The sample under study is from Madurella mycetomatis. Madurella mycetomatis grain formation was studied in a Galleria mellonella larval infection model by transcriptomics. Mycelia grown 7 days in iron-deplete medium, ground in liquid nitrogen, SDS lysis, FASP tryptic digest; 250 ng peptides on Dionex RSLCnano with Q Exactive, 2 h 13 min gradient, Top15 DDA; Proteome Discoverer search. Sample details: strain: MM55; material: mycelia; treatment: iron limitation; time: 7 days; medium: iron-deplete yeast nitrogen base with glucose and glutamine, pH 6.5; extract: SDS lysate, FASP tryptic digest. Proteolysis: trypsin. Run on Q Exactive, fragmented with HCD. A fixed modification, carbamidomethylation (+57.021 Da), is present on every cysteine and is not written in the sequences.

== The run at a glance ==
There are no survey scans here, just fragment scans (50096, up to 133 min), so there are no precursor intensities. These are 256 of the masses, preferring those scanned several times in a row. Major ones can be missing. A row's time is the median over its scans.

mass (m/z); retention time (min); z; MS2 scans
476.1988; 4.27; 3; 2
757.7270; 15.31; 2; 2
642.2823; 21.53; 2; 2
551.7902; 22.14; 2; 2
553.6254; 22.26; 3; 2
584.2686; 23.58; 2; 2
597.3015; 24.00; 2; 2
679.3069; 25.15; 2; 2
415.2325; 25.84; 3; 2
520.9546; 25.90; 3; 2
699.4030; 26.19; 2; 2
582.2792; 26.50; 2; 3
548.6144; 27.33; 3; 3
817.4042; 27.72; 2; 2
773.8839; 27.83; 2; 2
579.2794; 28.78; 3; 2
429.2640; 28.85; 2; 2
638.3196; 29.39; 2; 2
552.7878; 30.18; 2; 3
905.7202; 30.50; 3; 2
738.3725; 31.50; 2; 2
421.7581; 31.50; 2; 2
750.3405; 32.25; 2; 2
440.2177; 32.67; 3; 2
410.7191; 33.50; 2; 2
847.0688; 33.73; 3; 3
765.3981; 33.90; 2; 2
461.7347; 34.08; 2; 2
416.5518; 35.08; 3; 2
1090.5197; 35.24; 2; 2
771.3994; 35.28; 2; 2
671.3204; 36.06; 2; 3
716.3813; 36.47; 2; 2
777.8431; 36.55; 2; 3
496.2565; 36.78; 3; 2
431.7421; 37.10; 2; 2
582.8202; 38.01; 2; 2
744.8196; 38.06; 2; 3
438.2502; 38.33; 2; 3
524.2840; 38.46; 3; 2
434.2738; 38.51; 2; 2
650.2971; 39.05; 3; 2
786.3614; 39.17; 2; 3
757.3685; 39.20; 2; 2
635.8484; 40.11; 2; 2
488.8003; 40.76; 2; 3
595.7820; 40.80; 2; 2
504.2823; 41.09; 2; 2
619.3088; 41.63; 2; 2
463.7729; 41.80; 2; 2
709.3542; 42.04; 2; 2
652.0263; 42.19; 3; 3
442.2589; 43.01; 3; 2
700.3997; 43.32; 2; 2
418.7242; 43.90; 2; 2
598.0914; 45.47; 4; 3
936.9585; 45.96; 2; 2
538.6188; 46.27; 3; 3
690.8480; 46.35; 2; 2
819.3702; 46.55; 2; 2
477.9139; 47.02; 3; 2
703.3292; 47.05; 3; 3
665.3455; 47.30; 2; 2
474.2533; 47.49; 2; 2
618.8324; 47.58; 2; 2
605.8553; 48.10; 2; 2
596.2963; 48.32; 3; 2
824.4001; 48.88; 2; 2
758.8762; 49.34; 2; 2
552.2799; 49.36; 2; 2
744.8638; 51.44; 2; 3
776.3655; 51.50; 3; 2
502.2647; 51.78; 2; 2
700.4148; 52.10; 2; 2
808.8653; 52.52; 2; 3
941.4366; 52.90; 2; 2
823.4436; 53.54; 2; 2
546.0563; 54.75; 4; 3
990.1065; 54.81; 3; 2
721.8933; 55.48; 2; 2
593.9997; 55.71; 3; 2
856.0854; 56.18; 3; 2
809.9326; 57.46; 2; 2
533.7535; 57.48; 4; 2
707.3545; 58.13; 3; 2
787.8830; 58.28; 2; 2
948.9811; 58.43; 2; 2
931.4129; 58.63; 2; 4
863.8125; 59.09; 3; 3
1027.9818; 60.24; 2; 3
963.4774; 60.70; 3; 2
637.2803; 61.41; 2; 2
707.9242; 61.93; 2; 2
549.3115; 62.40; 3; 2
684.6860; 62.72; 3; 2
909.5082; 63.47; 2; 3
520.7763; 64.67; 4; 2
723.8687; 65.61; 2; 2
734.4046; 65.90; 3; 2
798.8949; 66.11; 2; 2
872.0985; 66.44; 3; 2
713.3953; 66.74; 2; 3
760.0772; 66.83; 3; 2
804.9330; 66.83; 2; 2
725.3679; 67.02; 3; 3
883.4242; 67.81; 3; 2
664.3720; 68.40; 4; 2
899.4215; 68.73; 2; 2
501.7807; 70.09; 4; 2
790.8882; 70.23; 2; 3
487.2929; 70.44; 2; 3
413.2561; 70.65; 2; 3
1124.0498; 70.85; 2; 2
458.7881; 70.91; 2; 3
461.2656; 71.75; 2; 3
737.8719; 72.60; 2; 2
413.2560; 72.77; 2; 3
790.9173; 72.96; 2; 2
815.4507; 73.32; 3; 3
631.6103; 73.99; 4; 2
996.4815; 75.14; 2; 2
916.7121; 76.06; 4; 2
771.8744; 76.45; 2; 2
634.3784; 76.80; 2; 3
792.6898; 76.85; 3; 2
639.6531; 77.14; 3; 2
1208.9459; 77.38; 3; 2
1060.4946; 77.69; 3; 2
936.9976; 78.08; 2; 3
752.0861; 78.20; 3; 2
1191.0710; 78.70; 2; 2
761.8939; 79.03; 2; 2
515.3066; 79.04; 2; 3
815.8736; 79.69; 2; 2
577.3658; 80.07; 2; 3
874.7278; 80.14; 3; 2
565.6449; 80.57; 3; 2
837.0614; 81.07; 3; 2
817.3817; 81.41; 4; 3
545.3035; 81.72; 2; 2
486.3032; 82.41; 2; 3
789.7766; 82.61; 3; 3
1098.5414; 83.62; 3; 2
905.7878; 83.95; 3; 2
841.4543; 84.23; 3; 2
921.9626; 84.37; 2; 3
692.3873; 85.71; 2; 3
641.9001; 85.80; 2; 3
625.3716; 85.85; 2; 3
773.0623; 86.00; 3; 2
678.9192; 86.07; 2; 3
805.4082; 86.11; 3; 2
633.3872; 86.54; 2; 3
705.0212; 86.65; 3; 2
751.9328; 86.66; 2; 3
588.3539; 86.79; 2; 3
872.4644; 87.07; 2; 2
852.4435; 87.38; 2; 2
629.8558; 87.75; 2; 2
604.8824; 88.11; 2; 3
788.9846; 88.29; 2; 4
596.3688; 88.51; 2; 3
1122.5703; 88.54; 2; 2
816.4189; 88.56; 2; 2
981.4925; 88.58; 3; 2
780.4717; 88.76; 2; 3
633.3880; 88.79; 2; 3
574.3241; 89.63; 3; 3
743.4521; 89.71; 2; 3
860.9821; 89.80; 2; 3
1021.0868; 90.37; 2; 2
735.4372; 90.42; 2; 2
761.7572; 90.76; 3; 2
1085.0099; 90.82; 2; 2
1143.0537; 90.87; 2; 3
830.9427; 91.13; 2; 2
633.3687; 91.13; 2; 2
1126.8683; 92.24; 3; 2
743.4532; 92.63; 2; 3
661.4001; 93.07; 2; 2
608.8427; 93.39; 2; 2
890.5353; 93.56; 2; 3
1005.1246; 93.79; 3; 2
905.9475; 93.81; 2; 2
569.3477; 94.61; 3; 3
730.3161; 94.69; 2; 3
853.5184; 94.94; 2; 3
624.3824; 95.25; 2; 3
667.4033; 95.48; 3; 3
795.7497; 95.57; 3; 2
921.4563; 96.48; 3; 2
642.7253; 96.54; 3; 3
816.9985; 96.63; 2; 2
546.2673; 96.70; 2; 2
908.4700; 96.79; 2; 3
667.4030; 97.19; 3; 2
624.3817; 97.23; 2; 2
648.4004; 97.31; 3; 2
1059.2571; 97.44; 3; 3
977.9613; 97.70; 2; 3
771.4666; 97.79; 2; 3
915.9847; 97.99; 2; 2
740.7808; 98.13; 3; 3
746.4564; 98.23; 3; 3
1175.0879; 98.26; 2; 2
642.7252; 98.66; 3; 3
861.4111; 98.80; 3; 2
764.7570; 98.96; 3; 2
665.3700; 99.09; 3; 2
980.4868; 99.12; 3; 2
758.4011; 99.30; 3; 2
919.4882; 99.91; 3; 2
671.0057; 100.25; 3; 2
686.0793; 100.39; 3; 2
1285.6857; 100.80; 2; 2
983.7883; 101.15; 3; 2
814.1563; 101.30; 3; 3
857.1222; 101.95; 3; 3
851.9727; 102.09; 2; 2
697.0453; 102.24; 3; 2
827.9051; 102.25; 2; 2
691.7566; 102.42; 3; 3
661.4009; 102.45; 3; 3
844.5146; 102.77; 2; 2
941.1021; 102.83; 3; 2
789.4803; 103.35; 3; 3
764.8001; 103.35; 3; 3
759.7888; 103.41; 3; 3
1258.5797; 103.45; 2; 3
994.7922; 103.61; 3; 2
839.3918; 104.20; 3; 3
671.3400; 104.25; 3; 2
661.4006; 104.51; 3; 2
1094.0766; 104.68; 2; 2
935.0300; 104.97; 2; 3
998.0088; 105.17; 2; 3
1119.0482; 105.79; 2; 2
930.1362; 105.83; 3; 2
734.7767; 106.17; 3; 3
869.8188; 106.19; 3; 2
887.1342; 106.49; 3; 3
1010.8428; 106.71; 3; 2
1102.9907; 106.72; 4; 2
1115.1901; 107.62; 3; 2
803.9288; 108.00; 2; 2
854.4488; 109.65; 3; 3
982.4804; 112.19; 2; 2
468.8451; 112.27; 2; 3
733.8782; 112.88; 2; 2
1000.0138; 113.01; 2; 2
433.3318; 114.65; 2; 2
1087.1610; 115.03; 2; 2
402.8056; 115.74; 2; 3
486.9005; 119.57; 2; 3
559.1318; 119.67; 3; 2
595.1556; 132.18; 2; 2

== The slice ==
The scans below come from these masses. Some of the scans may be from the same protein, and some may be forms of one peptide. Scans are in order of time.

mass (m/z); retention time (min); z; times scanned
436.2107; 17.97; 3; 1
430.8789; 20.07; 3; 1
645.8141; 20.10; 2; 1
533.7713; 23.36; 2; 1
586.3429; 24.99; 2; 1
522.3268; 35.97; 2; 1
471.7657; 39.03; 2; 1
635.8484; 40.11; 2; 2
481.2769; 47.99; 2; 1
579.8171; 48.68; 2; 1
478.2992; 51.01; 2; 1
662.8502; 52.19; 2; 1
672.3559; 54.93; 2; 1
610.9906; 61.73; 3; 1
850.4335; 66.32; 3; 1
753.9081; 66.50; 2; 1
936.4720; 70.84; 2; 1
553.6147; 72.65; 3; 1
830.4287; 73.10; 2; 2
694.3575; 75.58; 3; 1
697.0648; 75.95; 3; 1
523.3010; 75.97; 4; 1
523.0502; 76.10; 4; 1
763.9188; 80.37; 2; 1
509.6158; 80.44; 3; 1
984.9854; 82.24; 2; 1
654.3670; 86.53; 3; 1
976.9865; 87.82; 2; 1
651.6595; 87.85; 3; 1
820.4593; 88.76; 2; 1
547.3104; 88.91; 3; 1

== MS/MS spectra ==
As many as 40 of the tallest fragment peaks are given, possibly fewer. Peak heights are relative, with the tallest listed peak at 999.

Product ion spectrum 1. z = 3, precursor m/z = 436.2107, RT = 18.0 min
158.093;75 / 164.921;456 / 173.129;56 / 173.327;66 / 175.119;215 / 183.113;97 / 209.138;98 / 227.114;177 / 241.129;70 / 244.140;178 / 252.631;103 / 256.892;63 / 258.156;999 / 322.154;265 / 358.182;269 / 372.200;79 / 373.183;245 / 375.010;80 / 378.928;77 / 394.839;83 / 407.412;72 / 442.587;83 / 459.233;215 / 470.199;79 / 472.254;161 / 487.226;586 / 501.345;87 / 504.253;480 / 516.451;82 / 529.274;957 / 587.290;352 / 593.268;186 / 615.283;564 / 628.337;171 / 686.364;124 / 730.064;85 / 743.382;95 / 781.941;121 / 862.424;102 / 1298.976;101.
Ion assignments:
258.16 y2-CH4SO
529.27 y5-CH4SO
487.23 b4
615.28 b5
587.29 a5
358.18 b3
322.15 y2
373.18 y3-CH4SO
175.12 y1
459.23 a4
593.27 y5
244.14 b2
227.11 b2-NH3
628.34 y6-CH4SO
472.25 y4-CH4SO
470.20 b4-NH3
158.09 y1-NH3
Shortlist: {"SRNEQVGVDM(ox)R": "99%"}
Protein: Argininosuccinate lyase (MMYC01_202187, A0A175WC19)

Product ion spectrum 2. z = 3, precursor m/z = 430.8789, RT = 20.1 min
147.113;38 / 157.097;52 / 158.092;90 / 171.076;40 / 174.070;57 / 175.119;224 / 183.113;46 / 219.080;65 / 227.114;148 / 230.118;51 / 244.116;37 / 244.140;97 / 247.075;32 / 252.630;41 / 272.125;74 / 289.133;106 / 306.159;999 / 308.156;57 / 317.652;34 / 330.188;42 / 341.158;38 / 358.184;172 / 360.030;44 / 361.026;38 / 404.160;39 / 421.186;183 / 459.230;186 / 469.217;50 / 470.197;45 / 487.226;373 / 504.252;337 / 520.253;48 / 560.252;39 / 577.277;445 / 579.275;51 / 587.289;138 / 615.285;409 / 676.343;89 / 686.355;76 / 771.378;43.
Compared with scan 1, this peptide measures about 16.00 Da lighter. The peaks in common include that scan's b2, b3, b4, b5 and y1. Shifted by that mass: that scan's y2 to 306.16, y5 to 577.28.
Ion assignments:
306.16 y2
577.28 y5
615.29 b5
487.23 b4
175.12 y1
459.23 a4
421.19 y3
358.18 b3
227.11 b2-NH3
587.29 a5
289.13 y2-NH3
244.14 b2
158.09 y1-NH3
676.34 y6
272.13 int GVD
219.08 int DM-CO
157.10 int VG
469.22 b4-H2O
520.25 y4
470.20 b4-NH3
771.38 b7
330.19 a3
404.16 y3-NH3
560.25 y5-NH3
341.16 b3-NH3
244.12 b4++
247.08 int DM
Shortlist: {"SRNEQVGVDMR": "99%"}
Protein: Argininosuccinate lyase (MMYC01_202187, A0A175WC19)

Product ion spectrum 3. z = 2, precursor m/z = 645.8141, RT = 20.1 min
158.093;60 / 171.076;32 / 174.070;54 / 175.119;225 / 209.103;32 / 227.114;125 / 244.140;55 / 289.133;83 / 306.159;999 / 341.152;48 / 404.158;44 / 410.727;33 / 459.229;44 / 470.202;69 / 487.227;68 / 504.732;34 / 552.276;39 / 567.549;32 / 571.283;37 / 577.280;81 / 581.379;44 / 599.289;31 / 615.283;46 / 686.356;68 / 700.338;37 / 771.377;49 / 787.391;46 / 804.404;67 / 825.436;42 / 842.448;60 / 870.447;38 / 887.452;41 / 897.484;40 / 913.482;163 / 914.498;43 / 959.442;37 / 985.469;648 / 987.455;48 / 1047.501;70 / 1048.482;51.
Same neutral mass as scan 2, at another charge and at about the same time. Recurring here: scan 2's b2, b4, b5, b7, y1, y2 and y5.
Ion assignments:
306.16 y2
985.47 b9
175.12 y1
227.11 b2-NH3
289.13 y2-NH3
577.28 y5
1047.50 y9
470.20 b4-NH3
487.23 b4
804.40 y7
842.45 a8
158.09 y1-NH3
244.14 b2
771.38 b7
341.15 b3-NH3
787.39 y7-NH3
615.28 b5
459.23 a4
404.16 y3-NH3
870.45 b8
Shortlist: {"SRNEQVGVDMR": "99%"}
Protein: Argininosuccinate lyase (MMYC01_202187, A0A175WC19)

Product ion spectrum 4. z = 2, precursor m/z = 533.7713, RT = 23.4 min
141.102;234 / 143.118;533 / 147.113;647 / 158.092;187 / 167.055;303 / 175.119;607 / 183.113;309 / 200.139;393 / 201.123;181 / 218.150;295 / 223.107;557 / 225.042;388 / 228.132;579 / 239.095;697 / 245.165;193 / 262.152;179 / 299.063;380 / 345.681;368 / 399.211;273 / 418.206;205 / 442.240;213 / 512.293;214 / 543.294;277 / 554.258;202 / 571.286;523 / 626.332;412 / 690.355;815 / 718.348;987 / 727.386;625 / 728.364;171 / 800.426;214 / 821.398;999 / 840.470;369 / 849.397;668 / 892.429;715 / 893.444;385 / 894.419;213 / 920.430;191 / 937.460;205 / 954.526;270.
Ion assignments:
821.40 a7
718.35 b6
690.36 a6
892.43 a8
849.40 b7
147.11 y1
143.12 a2
571.29 b5
200.14 y2-H2O
218.15 y2
442.24 b4
554.26 b5-NH3
920.43 b8
201.12 y2-NH3
Shortlist: {"GIDREFMAK": "98%"}
Protein: Argininosuccinate lyase (MMYC01_202187, A0A175WC19)

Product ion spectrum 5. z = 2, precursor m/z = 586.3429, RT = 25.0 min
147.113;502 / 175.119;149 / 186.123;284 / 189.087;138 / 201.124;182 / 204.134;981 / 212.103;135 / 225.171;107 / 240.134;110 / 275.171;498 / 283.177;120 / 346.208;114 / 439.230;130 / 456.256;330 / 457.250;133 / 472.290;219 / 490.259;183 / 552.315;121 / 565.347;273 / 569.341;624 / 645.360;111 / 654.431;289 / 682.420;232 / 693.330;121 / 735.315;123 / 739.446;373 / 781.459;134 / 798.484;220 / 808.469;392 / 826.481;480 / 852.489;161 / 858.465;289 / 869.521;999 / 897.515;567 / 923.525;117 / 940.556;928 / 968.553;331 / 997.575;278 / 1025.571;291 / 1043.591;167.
Ion assignments:
869.52 a9
204.13 y2
940.56 a10
569.34 b5
897.52 b9
147.11 y1
275.17 y3
826.48 b8
808.47 b8-H2O
739.45 b7
968.55 b10
456.26 b4
1025.57 b11
654.43 a6
186.12 y2-H2O
997.58 y11-H2O
682.42 b6
798.48 a8
490.26 y6
439.23 b4-NH3
552.32 b5-NH3
346.21 y4
Shortlist: {"RLGELIGSAAGK": "99%"}
Protein: Argininosuccinate lyase (MMYC01_202187, A0A175WC19)

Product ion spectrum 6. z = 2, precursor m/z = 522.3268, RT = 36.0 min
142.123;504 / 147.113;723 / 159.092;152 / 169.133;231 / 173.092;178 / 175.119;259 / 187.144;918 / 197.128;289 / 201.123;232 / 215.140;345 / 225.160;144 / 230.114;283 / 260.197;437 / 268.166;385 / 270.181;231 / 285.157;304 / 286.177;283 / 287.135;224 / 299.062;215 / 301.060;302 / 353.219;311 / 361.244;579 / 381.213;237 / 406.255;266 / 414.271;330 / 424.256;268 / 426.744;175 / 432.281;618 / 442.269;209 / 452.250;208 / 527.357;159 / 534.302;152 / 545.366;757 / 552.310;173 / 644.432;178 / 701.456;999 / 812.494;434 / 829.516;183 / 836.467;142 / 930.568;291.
Ion assignments:
701.46 y7
187.14 a2
545.37 y5
147.11 y1
432.28 y4
361.24 y3
260.20 y2
812.49 y8-NH3
268.17 int LAT-H2O
215.14 b2
414.27 y4-H2O
285.16 int QGV
930.57 y9
197.13 b2-H2O
286.18 int LAT
230.11 int TQ
406.26 y8-H2O++
270.18 int GVL
287.14 int TQG
829.52 y8
173.09 int AT
644.43 y6
527.36 y5-H2O
Shortlist: {"ITQGVLATLK": "99%"}
Protein: Argininosuccinate lyase (MMYC01_202187, A0A175WC19)

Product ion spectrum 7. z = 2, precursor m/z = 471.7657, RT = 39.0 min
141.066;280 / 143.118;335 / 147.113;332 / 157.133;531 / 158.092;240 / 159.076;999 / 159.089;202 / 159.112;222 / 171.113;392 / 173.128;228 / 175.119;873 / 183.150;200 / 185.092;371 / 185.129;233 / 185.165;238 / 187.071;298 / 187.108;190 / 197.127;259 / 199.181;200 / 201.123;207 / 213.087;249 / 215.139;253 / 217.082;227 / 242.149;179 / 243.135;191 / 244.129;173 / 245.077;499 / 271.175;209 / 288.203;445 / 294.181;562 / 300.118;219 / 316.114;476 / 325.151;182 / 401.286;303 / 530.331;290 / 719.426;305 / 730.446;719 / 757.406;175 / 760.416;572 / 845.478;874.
Ion assignments:
845.48 y7
175.12 y1
730.45 y6
288.20 y2
185.09 a2
401.29 y3
530.33 y4
213.09 b2
158.09 y1-NH3
300.12 b3
271.18 y2-NH3
Shortlist: {"PDSLELIR": "99%"}
Protein: Argininosuccinate lyase (MMYC01_202187, A0A175WC19)

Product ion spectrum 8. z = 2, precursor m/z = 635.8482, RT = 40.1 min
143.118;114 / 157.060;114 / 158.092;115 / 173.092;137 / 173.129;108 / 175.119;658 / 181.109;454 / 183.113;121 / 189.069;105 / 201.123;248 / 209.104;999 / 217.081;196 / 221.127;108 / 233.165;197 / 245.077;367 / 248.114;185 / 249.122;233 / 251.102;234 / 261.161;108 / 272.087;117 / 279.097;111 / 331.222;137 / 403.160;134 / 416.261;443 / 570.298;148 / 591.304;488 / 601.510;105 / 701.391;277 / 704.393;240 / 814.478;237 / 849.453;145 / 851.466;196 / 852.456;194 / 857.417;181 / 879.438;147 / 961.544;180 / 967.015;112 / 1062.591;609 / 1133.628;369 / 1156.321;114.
Ion assignments:
209.10 b2
175.12 y1
1062.59 y9
181.11 a2
416.26 y3
1133.63 y10
701.39 y6
814.48 y7
249.12 int TF
233.17 int FL-CO
961.54 y8
570.30 b5
173.09 int AT
158.09 y1-NH3
261.16 int FL
221.13 int TF-CO
Shortlist: {"HATFLIGDLQR": "99%"}
Protein: Argininosuccinate lyase (MMYC01_202187, A0A175WC19)

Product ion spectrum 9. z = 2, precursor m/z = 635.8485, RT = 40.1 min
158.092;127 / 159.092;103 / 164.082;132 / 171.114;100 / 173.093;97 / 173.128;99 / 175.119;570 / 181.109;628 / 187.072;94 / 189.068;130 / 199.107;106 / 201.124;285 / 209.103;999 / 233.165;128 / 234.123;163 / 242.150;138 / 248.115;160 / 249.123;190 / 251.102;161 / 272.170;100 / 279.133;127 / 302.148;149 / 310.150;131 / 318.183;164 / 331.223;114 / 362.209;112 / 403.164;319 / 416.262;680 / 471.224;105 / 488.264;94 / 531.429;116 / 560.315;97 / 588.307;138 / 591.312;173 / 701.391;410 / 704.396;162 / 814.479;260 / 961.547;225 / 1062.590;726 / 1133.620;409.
Same precursor as scan 8 and at about the same time. The peaks in common include scan 8's b2, y1, y3, y6, y7, y8, y9 and y10.
Ion assignments:
209.10 b2
1062.59 y9
416.26 y3
181.11 a2
175.12 y1
701.39 y6
1133.62 y10
814.48 y7
961.55 y8
249.12 int TF
588.31 y5
242.15 int LQ
310.15 b3
158.09 y1-NH3
362.21 int TFL
171.11 int IG
173.09 int AT
Shortlist: {"HATFLIGDLQR": "99%"}
Protein: Argininosuccinate lyase (MMYC01_202187, A0A175WC19)

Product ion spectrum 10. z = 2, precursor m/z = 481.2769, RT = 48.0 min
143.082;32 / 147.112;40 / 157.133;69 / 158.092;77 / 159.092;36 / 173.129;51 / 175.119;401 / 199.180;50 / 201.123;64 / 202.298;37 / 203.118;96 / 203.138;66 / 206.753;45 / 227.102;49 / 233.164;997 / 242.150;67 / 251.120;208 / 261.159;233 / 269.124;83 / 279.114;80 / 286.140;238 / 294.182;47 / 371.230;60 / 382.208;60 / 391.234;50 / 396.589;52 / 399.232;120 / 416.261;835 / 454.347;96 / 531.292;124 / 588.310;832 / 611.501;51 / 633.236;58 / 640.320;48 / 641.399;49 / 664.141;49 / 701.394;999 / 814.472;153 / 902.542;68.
Against scan 8, the neutral mass is about 309.14 Da lighter. Shared peaks include scan 8's y1, y3, y6 and y7. Shifted by that mass: that scan's b5 to 261.16 (b2 here).
Ion assignments:
701.39 y6
233.16 a2
416.26 y3
588.31 y5
175.12 y1
286.14 int IGD
261.16 b2
814.47 y7
531.29 y4
399.23 y3-NH3
158.09 y1-NH3
242.15 int LQ
Shortlist: {"FLIGDLQR": "99%"}
Protein: Argininosuccinate lyase (MMYC01_202187, A0A175WC19)

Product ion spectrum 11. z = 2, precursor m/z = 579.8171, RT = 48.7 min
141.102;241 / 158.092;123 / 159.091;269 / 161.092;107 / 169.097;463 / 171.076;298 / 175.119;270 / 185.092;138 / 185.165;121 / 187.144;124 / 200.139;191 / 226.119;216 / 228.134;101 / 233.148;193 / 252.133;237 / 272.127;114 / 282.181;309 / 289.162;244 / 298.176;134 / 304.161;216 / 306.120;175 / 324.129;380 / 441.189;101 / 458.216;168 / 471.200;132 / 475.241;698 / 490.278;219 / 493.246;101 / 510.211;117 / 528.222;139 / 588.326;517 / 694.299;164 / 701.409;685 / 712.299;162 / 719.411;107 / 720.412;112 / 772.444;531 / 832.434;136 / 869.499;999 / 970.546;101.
Ion assignments:
869.50 y8
475.24 y4
701.41 y6
772.44 y7
588.33 y5
169.10 int PA
282.18 int PAL
171.08 b2-H2O
175.12 y1
159.09 imm(W)
289.16 y3
141.10 int PA-CO
158.09 y1-NH3
272.13 b3-H2O
161.09 a2
970.55 y9
Shortlist: {"TSTPALLWGGR": "99%"}
Protein: Argininosuccinate lyase (MMYC01_202187, A0A175WC19)

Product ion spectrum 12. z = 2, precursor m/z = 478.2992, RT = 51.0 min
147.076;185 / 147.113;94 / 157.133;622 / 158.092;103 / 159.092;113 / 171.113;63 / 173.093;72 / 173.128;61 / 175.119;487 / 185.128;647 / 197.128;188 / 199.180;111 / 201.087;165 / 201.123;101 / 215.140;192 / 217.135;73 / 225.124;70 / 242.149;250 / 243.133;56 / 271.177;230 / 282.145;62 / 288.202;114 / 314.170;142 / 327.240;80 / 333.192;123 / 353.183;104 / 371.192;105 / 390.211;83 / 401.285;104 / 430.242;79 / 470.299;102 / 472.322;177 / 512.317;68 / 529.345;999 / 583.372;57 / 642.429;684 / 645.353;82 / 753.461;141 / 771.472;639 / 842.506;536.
Ion assignments:
529.35 y5
642.43 y6
185.13 b2
771.47 y7
157.13 a2
842.51 y8
175.12 y1
242.15 int LGA
271.18 y2-NH3
215.14 int EL-CO
472.32 y4
201.09 int AE
314.17 b3
753.46 y7-H2O
288.20 y2
371.19 int AELG
401.29 y3
158.09 y1-NH3
173.09 int AE-CO
225.12 int EL-H2O
512.32 y5-NH3
171.11 int LG
243.13 int EL
Shortlist: {"LAELGAILR": "99%"}
Protein: Argininosuccinate lyase (MMYC01_202187, A0A175WC19)

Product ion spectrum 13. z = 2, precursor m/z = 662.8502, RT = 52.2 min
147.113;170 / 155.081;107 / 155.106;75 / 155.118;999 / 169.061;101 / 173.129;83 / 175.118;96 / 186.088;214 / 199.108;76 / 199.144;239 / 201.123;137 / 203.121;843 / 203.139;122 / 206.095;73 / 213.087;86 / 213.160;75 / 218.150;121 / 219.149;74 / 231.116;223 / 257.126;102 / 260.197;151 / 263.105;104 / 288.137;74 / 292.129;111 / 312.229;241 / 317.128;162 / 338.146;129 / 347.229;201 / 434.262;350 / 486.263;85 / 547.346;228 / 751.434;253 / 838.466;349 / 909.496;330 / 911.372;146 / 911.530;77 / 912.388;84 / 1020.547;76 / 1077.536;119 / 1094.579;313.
Ion assignments:
203.12 a2
434.26 y4
838.47 y8
909.50 y9
1094.58 y11
751.43 y7
547.35 y5
231.12 b2
186.09 int GQ
347.23 y3
147.11 y1
317.13 int MGQ
260.20 y2
201.12 int LS
292.13 int SGF
257.13 int GQA
173.13 int LS-CO
288.14 b3
Shortlist: {"VMGQASGFLSSLK": "99%"}
Protein: Argininosuccinate lyase (MMYC01_202187, A0A175WC19)

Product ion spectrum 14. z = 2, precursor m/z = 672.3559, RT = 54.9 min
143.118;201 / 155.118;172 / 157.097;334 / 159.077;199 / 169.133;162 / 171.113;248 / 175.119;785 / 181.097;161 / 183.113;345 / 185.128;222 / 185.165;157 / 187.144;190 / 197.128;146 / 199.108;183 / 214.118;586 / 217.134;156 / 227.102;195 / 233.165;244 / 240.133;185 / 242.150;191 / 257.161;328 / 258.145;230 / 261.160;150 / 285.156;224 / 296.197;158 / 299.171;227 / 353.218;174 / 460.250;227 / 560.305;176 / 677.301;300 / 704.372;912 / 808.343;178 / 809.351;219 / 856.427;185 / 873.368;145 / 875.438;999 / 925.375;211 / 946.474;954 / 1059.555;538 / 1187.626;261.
Ion assignments:
875.44 y8
946.47 y9
704.37 y6
175.12 y1
214.12 b3
1059.56 y10
157.10 b2
257.16 a4
1187.63 y12
171.11 int GI
460.25 y4
285.16 b4
185.13 int AL
143.12 int GI-CO
242.15 int GAL
Shortlist: {"GVGALAGNPFGIDR": "99%"}
Protein: Argininosuccinate lyase (MMYC01_202187, A0A175WC19)

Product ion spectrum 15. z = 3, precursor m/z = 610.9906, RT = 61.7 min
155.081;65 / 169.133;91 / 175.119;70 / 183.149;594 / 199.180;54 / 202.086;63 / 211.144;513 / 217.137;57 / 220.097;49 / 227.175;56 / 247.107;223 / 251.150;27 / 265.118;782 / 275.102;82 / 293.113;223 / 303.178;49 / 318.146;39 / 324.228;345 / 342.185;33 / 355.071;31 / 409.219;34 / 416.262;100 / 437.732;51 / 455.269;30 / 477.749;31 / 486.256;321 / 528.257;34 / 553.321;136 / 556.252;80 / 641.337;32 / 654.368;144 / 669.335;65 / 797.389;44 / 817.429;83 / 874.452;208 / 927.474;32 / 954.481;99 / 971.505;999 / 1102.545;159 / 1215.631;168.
Ion assignments:
971.51 y8
265.12 a2
183.15 int LP-CO
211.14 int LP
324.23 int LPI
486.26 y8++
293.11 b2
874.45 y7
1215.63 y10
1102.55 y9
654.37 y5
553.32 y4
416.26 y3
954.48 y8-NH3
817.43 y6
275.10 b2-H2O
556.25 int PGYTH
175.12 y1
155.08 int PG
669.34 int PGYTHL
227.18 int IL
199.18 int IL-CO
437.73 y7++
303.18 y2
318.15 int PGY
409.22 y6++
342.19 int LMP
455.27 int PILM
251.15 int HL
Shortlist: {"EYLPILMPGYTHLQR": "99%"}
Protein: Argininosuccinate lyase (MMYC01_202187, A0A175WC19)

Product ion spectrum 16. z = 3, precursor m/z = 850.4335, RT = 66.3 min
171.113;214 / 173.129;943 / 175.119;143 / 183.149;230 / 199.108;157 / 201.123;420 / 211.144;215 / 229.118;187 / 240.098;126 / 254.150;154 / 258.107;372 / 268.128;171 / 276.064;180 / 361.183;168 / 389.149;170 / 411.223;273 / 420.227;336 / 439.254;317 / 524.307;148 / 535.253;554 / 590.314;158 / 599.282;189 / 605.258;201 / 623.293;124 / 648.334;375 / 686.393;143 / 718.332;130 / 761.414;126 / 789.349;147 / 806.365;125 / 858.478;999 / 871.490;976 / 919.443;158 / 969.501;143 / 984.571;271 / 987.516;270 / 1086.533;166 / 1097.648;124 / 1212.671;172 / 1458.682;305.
Ion assignments:
858.48 y7
173.13 a2
535.25 y4
201.12 b2
648.33 y5
258.11 int QE
420.23 y3
439.25 int VEPL
987.52 y8
183.15 int LP-CO
211.14 int LP
171.11 int PT-CO
599.28 int PLIDC
229.12 int DL
276.06 int DC
268.13 y4++
389.15 int IDC
199.11 int PT
969.50 y8-H2O
761.41 y6
240.10 int QE-H2O
Shortlist: {"SLPTSYNKDLQESVEPLIDCIK": "90%"}
Protein: Argininosuccinate lyase (MMYC01_202187, A0A175WC19)

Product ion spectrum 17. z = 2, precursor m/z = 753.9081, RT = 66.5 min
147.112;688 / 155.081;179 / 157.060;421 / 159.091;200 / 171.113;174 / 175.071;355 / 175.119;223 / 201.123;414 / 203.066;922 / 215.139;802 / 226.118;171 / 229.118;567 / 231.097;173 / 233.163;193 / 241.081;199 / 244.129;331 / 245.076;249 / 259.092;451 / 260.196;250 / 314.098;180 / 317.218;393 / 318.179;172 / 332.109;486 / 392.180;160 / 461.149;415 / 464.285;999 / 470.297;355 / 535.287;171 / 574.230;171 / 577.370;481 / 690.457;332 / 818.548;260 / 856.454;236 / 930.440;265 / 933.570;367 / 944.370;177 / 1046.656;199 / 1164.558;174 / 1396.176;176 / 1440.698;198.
Ion assignments:
464.29 y4
203.07 b2
147.11 y1
229.12 int LD
332.11 b3
577.37 y5
259.09 int EE
461.15 b4
201.12 int LD-CO
317.22 y3
933.57 y8
470.30 int LDKI
175.07 a2
690.46 y6
244.13 int DK
930.44 b8
818.55 y7
260.20 y2
245.08 int DE
241.08 int EE-H2O
1046.66 y9
314.10 b3-H2O
171.11 int GL
231.10 int EE-CO
318.18 int IFG
574.23 b5
Shortlist: {"SDEELDKIIFGLK": "99%"}
Protein: Argininosuccinate lyase (MMYC01_202187, A0A175WC19)

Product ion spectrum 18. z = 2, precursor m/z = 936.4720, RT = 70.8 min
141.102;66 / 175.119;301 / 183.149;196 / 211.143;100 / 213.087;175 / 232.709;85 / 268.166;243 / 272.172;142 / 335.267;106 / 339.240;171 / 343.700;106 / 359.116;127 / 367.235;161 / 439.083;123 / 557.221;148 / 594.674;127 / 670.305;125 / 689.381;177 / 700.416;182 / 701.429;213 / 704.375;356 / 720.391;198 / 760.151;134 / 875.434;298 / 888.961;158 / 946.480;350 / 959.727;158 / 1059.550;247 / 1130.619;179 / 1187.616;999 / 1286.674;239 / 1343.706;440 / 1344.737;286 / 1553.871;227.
Relative to scan 14, the neutral mass is about 528.23 Da heavier. Recurring here: scan 14's y1, y6, y8, y9, y10 and y12.
Ion assignments:
1187.62 y12
1343.71 y14
704.38 y6
946.48 y9
175.12 y1
875.43 y8
1059.55 y10
268.17 int PLG
1286.67 y13
1553.87 y16
720.39 y15-NH3++
183.15 int PL-CO
367.24 int PLGV
211.14 int PL
Shortlist: {"SACPLGVGALAGNPFGIDR": "99%"}
Protein: Argininosuccinate lyase (MMYC01_202187, A0A175WC19)

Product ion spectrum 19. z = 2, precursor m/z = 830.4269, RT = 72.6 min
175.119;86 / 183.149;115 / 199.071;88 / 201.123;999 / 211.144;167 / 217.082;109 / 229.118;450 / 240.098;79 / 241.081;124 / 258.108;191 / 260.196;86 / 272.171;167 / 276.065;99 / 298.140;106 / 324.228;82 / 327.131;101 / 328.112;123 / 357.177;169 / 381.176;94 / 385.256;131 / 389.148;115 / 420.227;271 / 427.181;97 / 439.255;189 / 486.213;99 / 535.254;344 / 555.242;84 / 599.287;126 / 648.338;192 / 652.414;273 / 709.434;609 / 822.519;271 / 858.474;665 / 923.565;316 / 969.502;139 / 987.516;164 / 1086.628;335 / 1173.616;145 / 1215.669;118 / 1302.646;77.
Ion assignments:
201.12 a2
858.47 y7
229.12 b2
535.25 y4
420.23 y3
648.34 y5
258.11 int QE
439.26 int VEPL
357.18 b3
211.14 int PL
987.52 y8
1173.62 y10
969.50 y8-H2O
599.29 int PLIDC
183.15 int PL-CO
389.15 int IDC
217.08 int ES
276.07 int DC
199.07 int ES-H2O
260.20 y2
555.24 b5-H2O
324.23 int PLI
240.10 int QE-H2O
Shortlist: {"DLQESVEPLIDCIK at M+1": "90%"}
Protein: Argininosuccinate lyase (MMYC01_202187, A0A175WC19)

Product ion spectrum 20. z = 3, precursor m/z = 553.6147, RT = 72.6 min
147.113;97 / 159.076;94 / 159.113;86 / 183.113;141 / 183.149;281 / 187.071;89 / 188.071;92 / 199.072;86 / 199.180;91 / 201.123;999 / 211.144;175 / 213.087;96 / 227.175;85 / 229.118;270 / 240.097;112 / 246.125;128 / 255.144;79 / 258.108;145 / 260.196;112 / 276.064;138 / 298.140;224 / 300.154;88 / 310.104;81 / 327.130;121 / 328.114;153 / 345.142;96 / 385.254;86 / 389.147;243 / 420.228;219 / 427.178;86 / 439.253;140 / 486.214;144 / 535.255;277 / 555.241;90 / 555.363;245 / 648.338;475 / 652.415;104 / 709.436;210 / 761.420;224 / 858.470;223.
Compared with scan 16, the neutral mass is about 890.46 Da lighter. Shared peaks include that scan's y3, y4, y5, y6 and y7.
Ion assignments:
201.12 a2
648.34 y5
183.15 int PL-CO
535.26 y4
229.12 b2
389.15 int IDC
761.42 y6
858.47 y7
420.23 y3
211.14 int PL
258.11 int QE
486.21 b4
439.25 int VEPL
276.06 int DC
327.13 int QES-H2O
240.10 int QE-H2O
260.20 y2
147.11 y1
345.14 int QES
199.18 int LI-CO
555.24 b5-H2O
227.18 int LI
Shortlist: {"DLQESVEPLIDCIK": "99%"}
Protein: Argininosuccinate lyase (MMYC01_202187, A0A175WC19)

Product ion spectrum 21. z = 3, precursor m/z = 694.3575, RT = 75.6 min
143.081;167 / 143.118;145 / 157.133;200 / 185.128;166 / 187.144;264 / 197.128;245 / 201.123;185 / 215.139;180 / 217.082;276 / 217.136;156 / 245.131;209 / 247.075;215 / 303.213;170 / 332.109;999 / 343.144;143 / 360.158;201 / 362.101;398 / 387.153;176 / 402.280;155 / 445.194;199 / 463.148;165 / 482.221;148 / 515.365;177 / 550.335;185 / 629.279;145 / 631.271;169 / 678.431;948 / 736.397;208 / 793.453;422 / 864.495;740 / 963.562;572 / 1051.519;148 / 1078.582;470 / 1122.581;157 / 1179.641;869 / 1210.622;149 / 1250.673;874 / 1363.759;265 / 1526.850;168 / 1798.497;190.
Ion assignments:
332.11 int TDD
678.43 y5
1250.67 y11
1179.64 y10
864.50 y7
963.56 y8
1078.58 y9
793.45 y6
362.10 int DDM
217.08 int TD
1363.76 y12
187.14 int LT-CO
197.13 int LT-H2O
247.08 int DM
245.13 int ML
360.16 int DML
157.13 int AL-CO
445.19 int LTDD
215.14 int LT
515.37 y4
303.21 y2
143.08 b2
185.13 int AL
463.15 int TDDM
217.14 int ML-CO
402.28 y3
Shortlist: {"AALTDDMLATDVADYLVRK": "99%"}
Protein: Argininosuccinate lyase (MMYC01_202187, A0A175WC19)

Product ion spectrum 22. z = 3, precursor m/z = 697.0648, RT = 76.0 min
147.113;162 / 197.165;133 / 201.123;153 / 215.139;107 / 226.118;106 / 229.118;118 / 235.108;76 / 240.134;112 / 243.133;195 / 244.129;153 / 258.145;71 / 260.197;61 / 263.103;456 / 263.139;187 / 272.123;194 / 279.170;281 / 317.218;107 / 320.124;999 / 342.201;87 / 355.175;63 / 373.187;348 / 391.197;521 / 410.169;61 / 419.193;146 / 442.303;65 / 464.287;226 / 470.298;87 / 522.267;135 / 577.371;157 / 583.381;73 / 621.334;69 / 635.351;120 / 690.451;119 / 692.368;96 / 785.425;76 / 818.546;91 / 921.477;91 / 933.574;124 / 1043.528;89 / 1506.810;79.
Relative to scan 17, the neutral mass is about 582.37 Da heavier. The peaks in common include scan 17's y1, y2, y3, y4, y5, y6, y7 and y8. Shifted by that mass: that scan's b4 to 1043.53 (b9 here).
Ion assignments:
464.29 y4
147.11 y1
577.37 y5
522.27 b9++
933.57 y8
690.45 y6
317.22 y3
818.55 y7
1043.53 b9
342.20 int LEV
470.30 b4
1506.81 y13
583.38 b5
442.30 a4
260.20 y2
Shortlist: {"KLEVLSDEELDKIIFGLK": "98%"}
Protein: Argininosuccinate lyase (MMYC01_202187, A0A175WC19)

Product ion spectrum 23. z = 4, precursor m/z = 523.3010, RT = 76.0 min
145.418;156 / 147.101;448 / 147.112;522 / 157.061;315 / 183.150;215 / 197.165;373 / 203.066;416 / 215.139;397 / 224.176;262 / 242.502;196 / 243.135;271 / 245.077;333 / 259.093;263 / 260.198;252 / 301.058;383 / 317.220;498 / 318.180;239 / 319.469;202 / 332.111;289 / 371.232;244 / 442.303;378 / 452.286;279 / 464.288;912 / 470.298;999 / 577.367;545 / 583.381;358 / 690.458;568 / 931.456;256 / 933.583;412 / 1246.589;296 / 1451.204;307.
Ion assignments:
470.30 b4
464.29 y4
690.46 y6
577.37 y5
147.11 y1
317.22 y3
203.07 int SD
933.58 y8
215.14 int LE-CO
442.30 a4
583.38 b5
245.08 int DE
332.11 int SDE
452.29 b4-H2O
243.14 int LE
259.09 int EE
224.18 b2-H2O
260.20 y2
371.23 b3
318.18 int IFG
Shortlist: {"KLEVLSDEELDKIIFGLK at M+1": "99%"}
Protein: Argininosuccinate lyase (MMYC01_202187, A0A175WC19)

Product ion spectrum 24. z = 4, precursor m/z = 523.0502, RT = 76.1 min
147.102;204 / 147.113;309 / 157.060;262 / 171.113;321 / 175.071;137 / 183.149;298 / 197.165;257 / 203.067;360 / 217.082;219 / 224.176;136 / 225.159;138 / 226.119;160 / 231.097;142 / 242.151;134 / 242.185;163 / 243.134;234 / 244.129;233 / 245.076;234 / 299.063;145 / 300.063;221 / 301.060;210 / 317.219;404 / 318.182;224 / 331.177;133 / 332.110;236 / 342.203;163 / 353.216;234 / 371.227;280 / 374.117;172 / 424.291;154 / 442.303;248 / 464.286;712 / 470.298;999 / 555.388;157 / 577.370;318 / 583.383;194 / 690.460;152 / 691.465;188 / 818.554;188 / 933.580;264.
Same neutral mass as scan 22, at another charge and at about the same time. Recurring here: that scan's b5, y1, y3, y4, y5, y6, y7 and y8.
Ion assignments:
470.30 b4
464.29 y4
317.22 y3
203.07 int SD
171.11 int GL
577.37 y5
147.11 y1
371.23 b3
933.58 y8
442.30 a4
332.11 int SDE
353.22 b3-H2O
243.13 int LE
245.08 int DE
244.13 int DK
318.18 int IFG
217.08 int DE-CO
583.38 b5
818.55 y7
374.12 int DEE
242.19 b2
342.20 int LEV
555.39 a5
690.46 y6
225.16 b2-NH3
175.07 int SD-CO
224.18 b2-H2O
Shortlist: {"KLEVLSDEELDKIIFGLK": "99%"}
Protein: Argininosuccinate lyase (MMYC01_202187, A0A175WC19)

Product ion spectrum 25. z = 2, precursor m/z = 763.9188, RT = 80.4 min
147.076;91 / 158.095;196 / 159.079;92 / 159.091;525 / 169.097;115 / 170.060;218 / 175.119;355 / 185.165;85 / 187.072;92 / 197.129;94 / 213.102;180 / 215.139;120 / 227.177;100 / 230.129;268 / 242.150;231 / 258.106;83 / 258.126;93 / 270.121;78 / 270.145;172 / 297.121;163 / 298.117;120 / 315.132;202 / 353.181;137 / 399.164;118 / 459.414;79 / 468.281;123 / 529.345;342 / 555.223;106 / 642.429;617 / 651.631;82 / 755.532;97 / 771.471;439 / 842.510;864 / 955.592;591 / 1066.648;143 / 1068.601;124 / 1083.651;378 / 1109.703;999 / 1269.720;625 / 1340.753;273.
Against scan 12, the neutral mass is about 571.24 Da heavier. The peaks in common include that scan's y1, y5, y6, y7 and y8.
Ion assignments:
842.51 y8
1269.72 y12
642.43 y6
955.59 y9
159.09 imm(W)
771.47 y7
1083.65 y10
175.12 y1
529.35 y5
1340.75 y13
230.13 a2
242.15 int QL
315.13 int GEQ
297.12 int GEQ-H2O
555.22 b5-NH3
227.18 int IL
258.13 b2
187.07 int GE
Shortlist: {"WAGEQLAELGAILR": "99%"}
Protein: Argininosuccinate lyase (MMYC01_202187, A0A175WC19)

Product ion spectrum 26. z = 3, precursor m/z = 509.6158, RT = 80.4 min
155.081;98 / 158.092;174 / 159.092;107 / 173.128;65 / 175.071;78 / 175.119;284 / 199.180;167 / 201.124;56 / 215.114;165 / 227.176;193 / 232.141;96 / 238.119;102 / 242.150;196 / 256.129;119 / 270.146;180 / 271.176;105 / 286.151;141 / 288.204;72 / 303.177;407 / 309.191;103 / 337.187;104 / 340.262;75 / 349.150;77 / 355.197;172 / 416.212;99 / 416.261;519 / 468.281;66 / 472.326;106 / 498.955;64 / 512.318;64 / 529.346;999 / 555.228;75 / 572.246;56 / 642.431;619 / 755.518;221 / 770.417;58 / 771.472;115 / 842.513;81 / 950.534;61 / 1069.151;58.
The same neutral mass as scan 25, in a different charge state and at about the same time. The peaks in common include that scan's y1, y5, y6, y7 and y8.
Ion assignments:
529.35 y5
642.43 y6
175.12 y1
242.15 int QL
227.18 int IL
158.09 y1-NH3
199.18 int IL-CO
771.47 y7
159.09 imm(W)
472.33 y4
271.18 y2-NH3
842.51 y8
288.20 y2
512.32 y5-NH3
572.25 b5
Shortlist: {"WAGEQLAELGAILR": "99%"}
Protein: Argininosuccinate lyase (MMYC01_202187, A0A175WC19)

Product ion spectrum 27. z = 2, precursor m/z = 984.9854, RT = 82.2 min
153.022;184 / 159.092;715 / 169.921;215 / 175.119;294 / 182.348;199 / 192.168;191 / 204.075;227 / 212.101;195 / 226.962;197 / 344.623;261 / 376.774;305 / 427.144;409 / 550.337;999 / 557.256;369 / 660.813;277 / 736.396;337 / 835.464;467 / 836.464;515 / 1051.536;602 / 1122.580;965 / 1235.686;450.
Ion assignments:
550.34 y4
1122.58 y10
1051.54 y9
835.46 y7
1235.69 y11
736.40 y6
175.12 y1
Shortlist: {"AALTDDM(ox)LATDVADYLVR": "90%"}
Protein: Argininosuccinate lyase (MMYC01_202187, A0A175WC19)

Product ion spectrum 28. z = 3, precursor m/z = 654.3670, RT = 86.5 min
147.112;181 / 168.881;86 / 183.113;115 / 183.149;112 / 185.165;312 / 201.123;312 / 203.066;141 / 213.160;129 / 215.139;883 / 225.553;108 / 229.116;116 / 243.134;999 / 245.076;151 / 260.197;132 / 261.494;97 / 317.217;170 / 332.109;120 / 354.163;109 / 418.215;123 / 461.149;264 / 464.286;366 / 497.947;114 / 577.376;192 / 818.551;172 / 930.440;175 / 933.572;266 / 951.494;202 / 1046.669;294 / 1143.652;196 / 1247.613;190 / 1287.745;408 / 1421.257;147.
Compared with scan 24, the neutral mass is about 128.09 Da lighter. Recurring here: scan 24's y1, y3, y4, y5, y7 and y8. Moved by the same mass: scan 24's b3 to 243.13 (b2 here).
Ion assignments:
243.13 b2
215.14 a2
464.29 y4
185.17 int VL-CO
201.12 int LS
1046.67 y9
933.57 y8
461.15 int SDEE
577.38 y5
147.11 y1
818.55 y7
317.22 y3
245.08 int DE
203.07 int SD
260.20 y2
213.16 int VL
332.11 int SDE
183.11 int LS-H2O
Shortlist: {"LEVLSDEELDKIIFGLK": "99%"}
Protein: Argininosuccinate lyase (MMYC01_202187, A0A175WC19)

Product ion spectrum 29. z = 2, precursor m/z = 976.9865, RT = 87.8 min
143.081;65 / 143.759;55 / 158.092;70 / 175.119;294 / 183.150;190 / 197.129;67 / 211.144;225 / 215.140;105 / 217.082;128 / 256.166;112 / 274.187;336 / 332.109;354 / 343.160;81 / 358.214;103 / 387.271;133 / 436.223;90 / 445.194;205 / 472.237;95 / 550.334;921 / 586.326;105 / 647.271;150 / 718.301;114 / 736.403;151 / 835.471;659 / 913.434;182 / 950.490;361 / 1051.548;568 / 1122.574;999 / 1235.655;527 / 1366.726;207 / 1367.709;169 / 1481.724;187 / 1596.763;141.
Compared with scan 27, the neutral mass is about 16.00 Da lighter. Recurring here: that scan's y1, y4, y6, y7, y9 and y10.
Ion assignments:
1122.57 y10
550.33 y4
835.47 y7
1051.55 y9
1235.66 y11
950.49 y8
332.11 int TDD
274.19 y2
175.12 y1
1366.73 y12
445.19 int LTDD
1481.72 y13
736.40 y6
1596.76 y14
387.27 y3
217.08 int TD
718.30 b7
256.17 b3
215.14 int LT
472.24 b5
158.09 y1-NH3
197.13 int LT-H2O
143.08 b2
Shortlist: {"AALTDDMLATDVADYLVR": "99%"}
Protein: Argininosuccinate lyase (MMYC01_202187, A0A175WC19)

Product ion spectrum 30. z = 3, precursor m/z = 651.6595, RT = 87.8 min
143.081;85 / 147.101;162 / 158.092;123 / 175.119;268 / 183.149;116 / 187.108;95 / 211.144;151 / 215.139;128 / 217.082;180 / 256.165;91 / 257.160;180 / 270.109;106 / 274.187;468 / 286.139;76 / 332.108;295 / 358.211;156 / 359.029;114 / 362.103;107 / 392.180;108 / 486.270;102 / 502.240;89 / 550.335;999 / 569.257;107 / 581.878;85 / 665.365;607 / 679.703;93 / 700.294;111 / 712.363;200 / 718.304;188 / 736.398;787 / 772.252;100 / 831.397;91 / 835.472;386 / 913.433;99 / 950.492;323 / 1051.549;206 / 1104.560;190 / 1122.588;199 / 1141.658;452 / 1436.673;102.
The same neutral mass as scan 29, at another charge and at about the same time. Recurring here: that scan's y1, y2, y4, y6, y7, y8, y9 and y10.
Ion assignments:
550.34 y4
736.40 y6
665.37 y5
274.19 y2
835.47 y7
950.49 y8
332.11 int TDD
175.12 y1
1051.55 y9
1122.59 y10
1104.56 y10-H2O
718.30 b7
217.08 int TD
257.16 y2-NH3
215.14 int LT
158.09 y1-NH3
700.29 b7-H2O
392.18 int DYL
362.10 int DDM
569.26 b6-H2O
831.40 b8
256.17 b3
143.08 b2
286.14 int DVA
Shortlist: {"AALTDDMLATDVADYLVR": "99%"}
Protein: Argininosuccinate lyase (MMYC01_202187, A0A175WC19)

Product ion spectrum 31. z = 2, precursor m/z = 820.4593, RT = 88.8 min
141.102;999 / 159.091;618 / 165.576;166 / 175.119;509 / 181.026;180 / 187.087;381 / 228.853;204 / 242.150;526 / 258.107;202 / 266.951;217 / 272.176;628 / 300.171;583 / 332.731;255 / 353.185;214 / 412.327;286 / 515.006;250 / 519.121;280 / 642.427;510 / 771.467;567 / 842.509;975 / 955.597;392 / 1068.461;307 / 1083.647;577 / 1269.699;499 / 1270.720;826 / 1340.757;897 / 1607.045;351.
Compared with scan 26, this peptide measures about 113.08 Da heavier. The peaks in common include scan 26's y1, y6, y7 and y8.
Ion assignments:
842.51 y8
1340.76 y13
272.18 a2
159.09 imm(W)
300.17 b2
1083.65 y10
771.47 y7
242.15 int QL
642.43 y6
175.12 y1
1269.70 y12
955.60 y9
258.11 int EQ
Shortlist: {"LWAGEQLAELGAILR": "99%"}
Protein: Argininosuccinate lyase (MMYC01_202187, A0A175WC19)

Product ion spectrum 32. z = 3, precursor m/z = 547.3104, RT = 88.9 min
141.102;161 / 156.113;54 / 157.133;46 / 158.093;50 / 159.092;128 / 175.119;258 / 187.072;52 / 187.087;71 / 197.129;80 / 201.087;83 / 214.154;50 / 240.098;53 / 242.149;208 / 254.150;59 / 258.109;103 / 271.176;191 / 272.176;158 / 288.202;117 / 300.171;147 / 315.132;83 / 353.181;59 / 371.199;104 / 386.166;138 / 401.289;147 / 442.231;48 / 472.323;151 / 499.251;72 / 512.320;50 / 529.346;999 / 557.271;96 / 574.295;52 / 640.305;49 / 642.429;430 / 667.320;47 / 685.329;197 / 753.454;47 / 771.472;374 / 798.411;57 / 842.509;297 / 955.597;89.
Same neutral mass as scan 31, in a different charge state and at about the same time. Shared peaks include scan 31's b2, y1, y6, y7, y8 and y9.
Ion assignments:
529.35 y5
642.43 y6
771.47 y7
842.51 y8
175.12 y1
242.15 int QL
685.33 b6
271.18 y2-NH3
272.18 a2
472.32 y4
300.17 b2
401.29 y3
386.17 int AGEQ
159.09 imm(W)
288.20 y2
258.11 int EQ
557.27 b5
955.60 y9
315.13 int GEQ
201.09 int AE
798.41 b7
240.10 int EQ-H2O
187.07 int GE
214.15 int QL-CO
158.09 y1-NH3
512.32 y5-NH3
442.23 int EQLA
667.32 b6-H2O
753.45 y7-H2O
Shortlist: {"LWAGEQLAELGAILR": "99%"}
Protein: Argininosuccinate lyase (MMYC01_202187, A0A175WC19)

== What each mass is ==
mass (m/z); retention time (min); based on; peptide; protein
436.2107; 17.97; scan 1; SRNEQVGVDM(ox)R; Argininosuccinate lyase (A0A175WC19)
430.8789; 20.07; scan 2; SRNEQVGVDMR; Argininosuccinate lyase (A0A175WC19)
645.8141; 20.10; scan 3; SRNEQVGVDMR; Argininosuccinate lyase (A0A175WC19)
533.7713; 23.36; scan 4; GIDREFMAK; Argininosuccinate lyase (A0A175WC19)
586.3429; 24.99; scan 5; RLGELIGSAAGK; Argininosuccinate lyase (A0A175WC19)
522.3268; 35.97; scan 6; ITQGVLATLK; Argininosuccinate lyase (A0A175WC19)
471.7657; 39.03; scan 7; PDSLELIR; Argininosuccinate lyase (A0A175WC19)
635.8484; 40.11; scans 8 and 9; HATFLIGDLQR; Argininosuccinate lyase (A0A175WC19)
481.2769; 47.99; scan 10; FLIGDLQR; Argininosuccinate lyase (A0A175WC19)
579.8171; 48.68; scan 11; TSTPALLWGGR; Argininosuccinate lyase (A0A175WC19)
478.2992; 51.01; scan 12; LAELGAILR; Argininosuccinate lyase (A0A175WC19)
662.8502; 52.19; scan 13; VMGQASGFLSSLK; Argininosuccinate lyase (A0A175WC19)
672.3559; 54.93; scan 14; GVGALAGNPFGIDR; Argininosuccinate lyase (A0A175WC19)
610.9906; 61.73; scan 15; EYLPILMPGYTHLQR; Argininosuccinate lyase (A0A175WC19)
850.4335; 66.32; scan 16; SLPTSYNKDLQESVEPLIDCIK; Argininosuccinate lyase (A0A175WC19)
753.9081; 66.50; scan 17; SDEELDKIIFGLK; Argininosuccinate lyase (A0A175WC19)
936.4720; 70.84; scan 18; SACPLGVGALAGNPFGIDR; Argininosuccinate lyase (A0A175WC19)
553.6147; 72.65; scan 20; DLQESVEPLIDCIK; Argininosuccinate lyase (A0A175WC19)
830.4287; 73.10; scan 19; DLQESVEPLIDCIK at M+1; Argininosuccinate lyase (A0A175WC19)
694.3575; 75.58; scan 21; AALTDDMLATDVADYLVRK; Argininosuccinate lyase (A0A175WC19)
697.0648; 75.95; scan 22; KLEVLSDEELDKIIFGLK; Argininosuccinate lyase (A0A175WC19)
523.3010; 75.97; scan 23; KLEVLSDEELDKIIFGLK at M+1; Argininosuccinate lyase (A0A175WC19)
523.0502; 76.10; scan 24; KLEVLSDEELDKIIFGLK; Argininosuccinate lyase (A0A175WC19)
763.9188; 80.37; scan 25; WAGEQLAELGAILR; Argininosuccinate lyase (A0A175WC19)
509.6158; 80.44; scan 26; WAGEQLAELGAILR; Argininosuccinate lyase (A0A175WC19)
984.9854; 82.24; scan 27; AALTDDM(ox)LATDVADYLVR; Argininosuccinate lyase (A0A175WC19)
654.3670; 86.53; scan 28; LEVLSDEELDKIIFGLK; Argininosuccinate lyase (A0A175WC19)
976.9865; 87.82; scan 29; AALTDDMLATDVADYLVR; Argininosuccinate lyase (A0A175WC19)
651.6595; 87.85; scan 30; AALTDDMLATDVADYLVR; Argininosuccinate lyase (A0A175WC19)
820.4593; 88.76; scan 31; LWAGEQLAELGAILR; Argininosuccinate lyase (A0A175WC19)
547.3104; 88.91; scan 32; LWAGEQLAELGAILR; Argininosuccinate lyase (A0A175WC19)

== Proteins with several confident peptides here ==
- Scans 1, 2, 3, 4, 5, 6, 7, 8, 9, 10, 11, 12, 13, 14, 15, 16, 17, 18, 19, 20, 21, 22, 23, 24, 25, 26, 27, 28, 29, 30, 31 and 32: 22 peptides of Argininosuccinate lyase (MMYC01_202187, A0A175WC19). These scans cover residues 4-14, 53-70, 98-109, 115-140, 152-166, 179-189, 198-221, 293-300, 306-340, 348-357 and 365-383 of its 465 residues.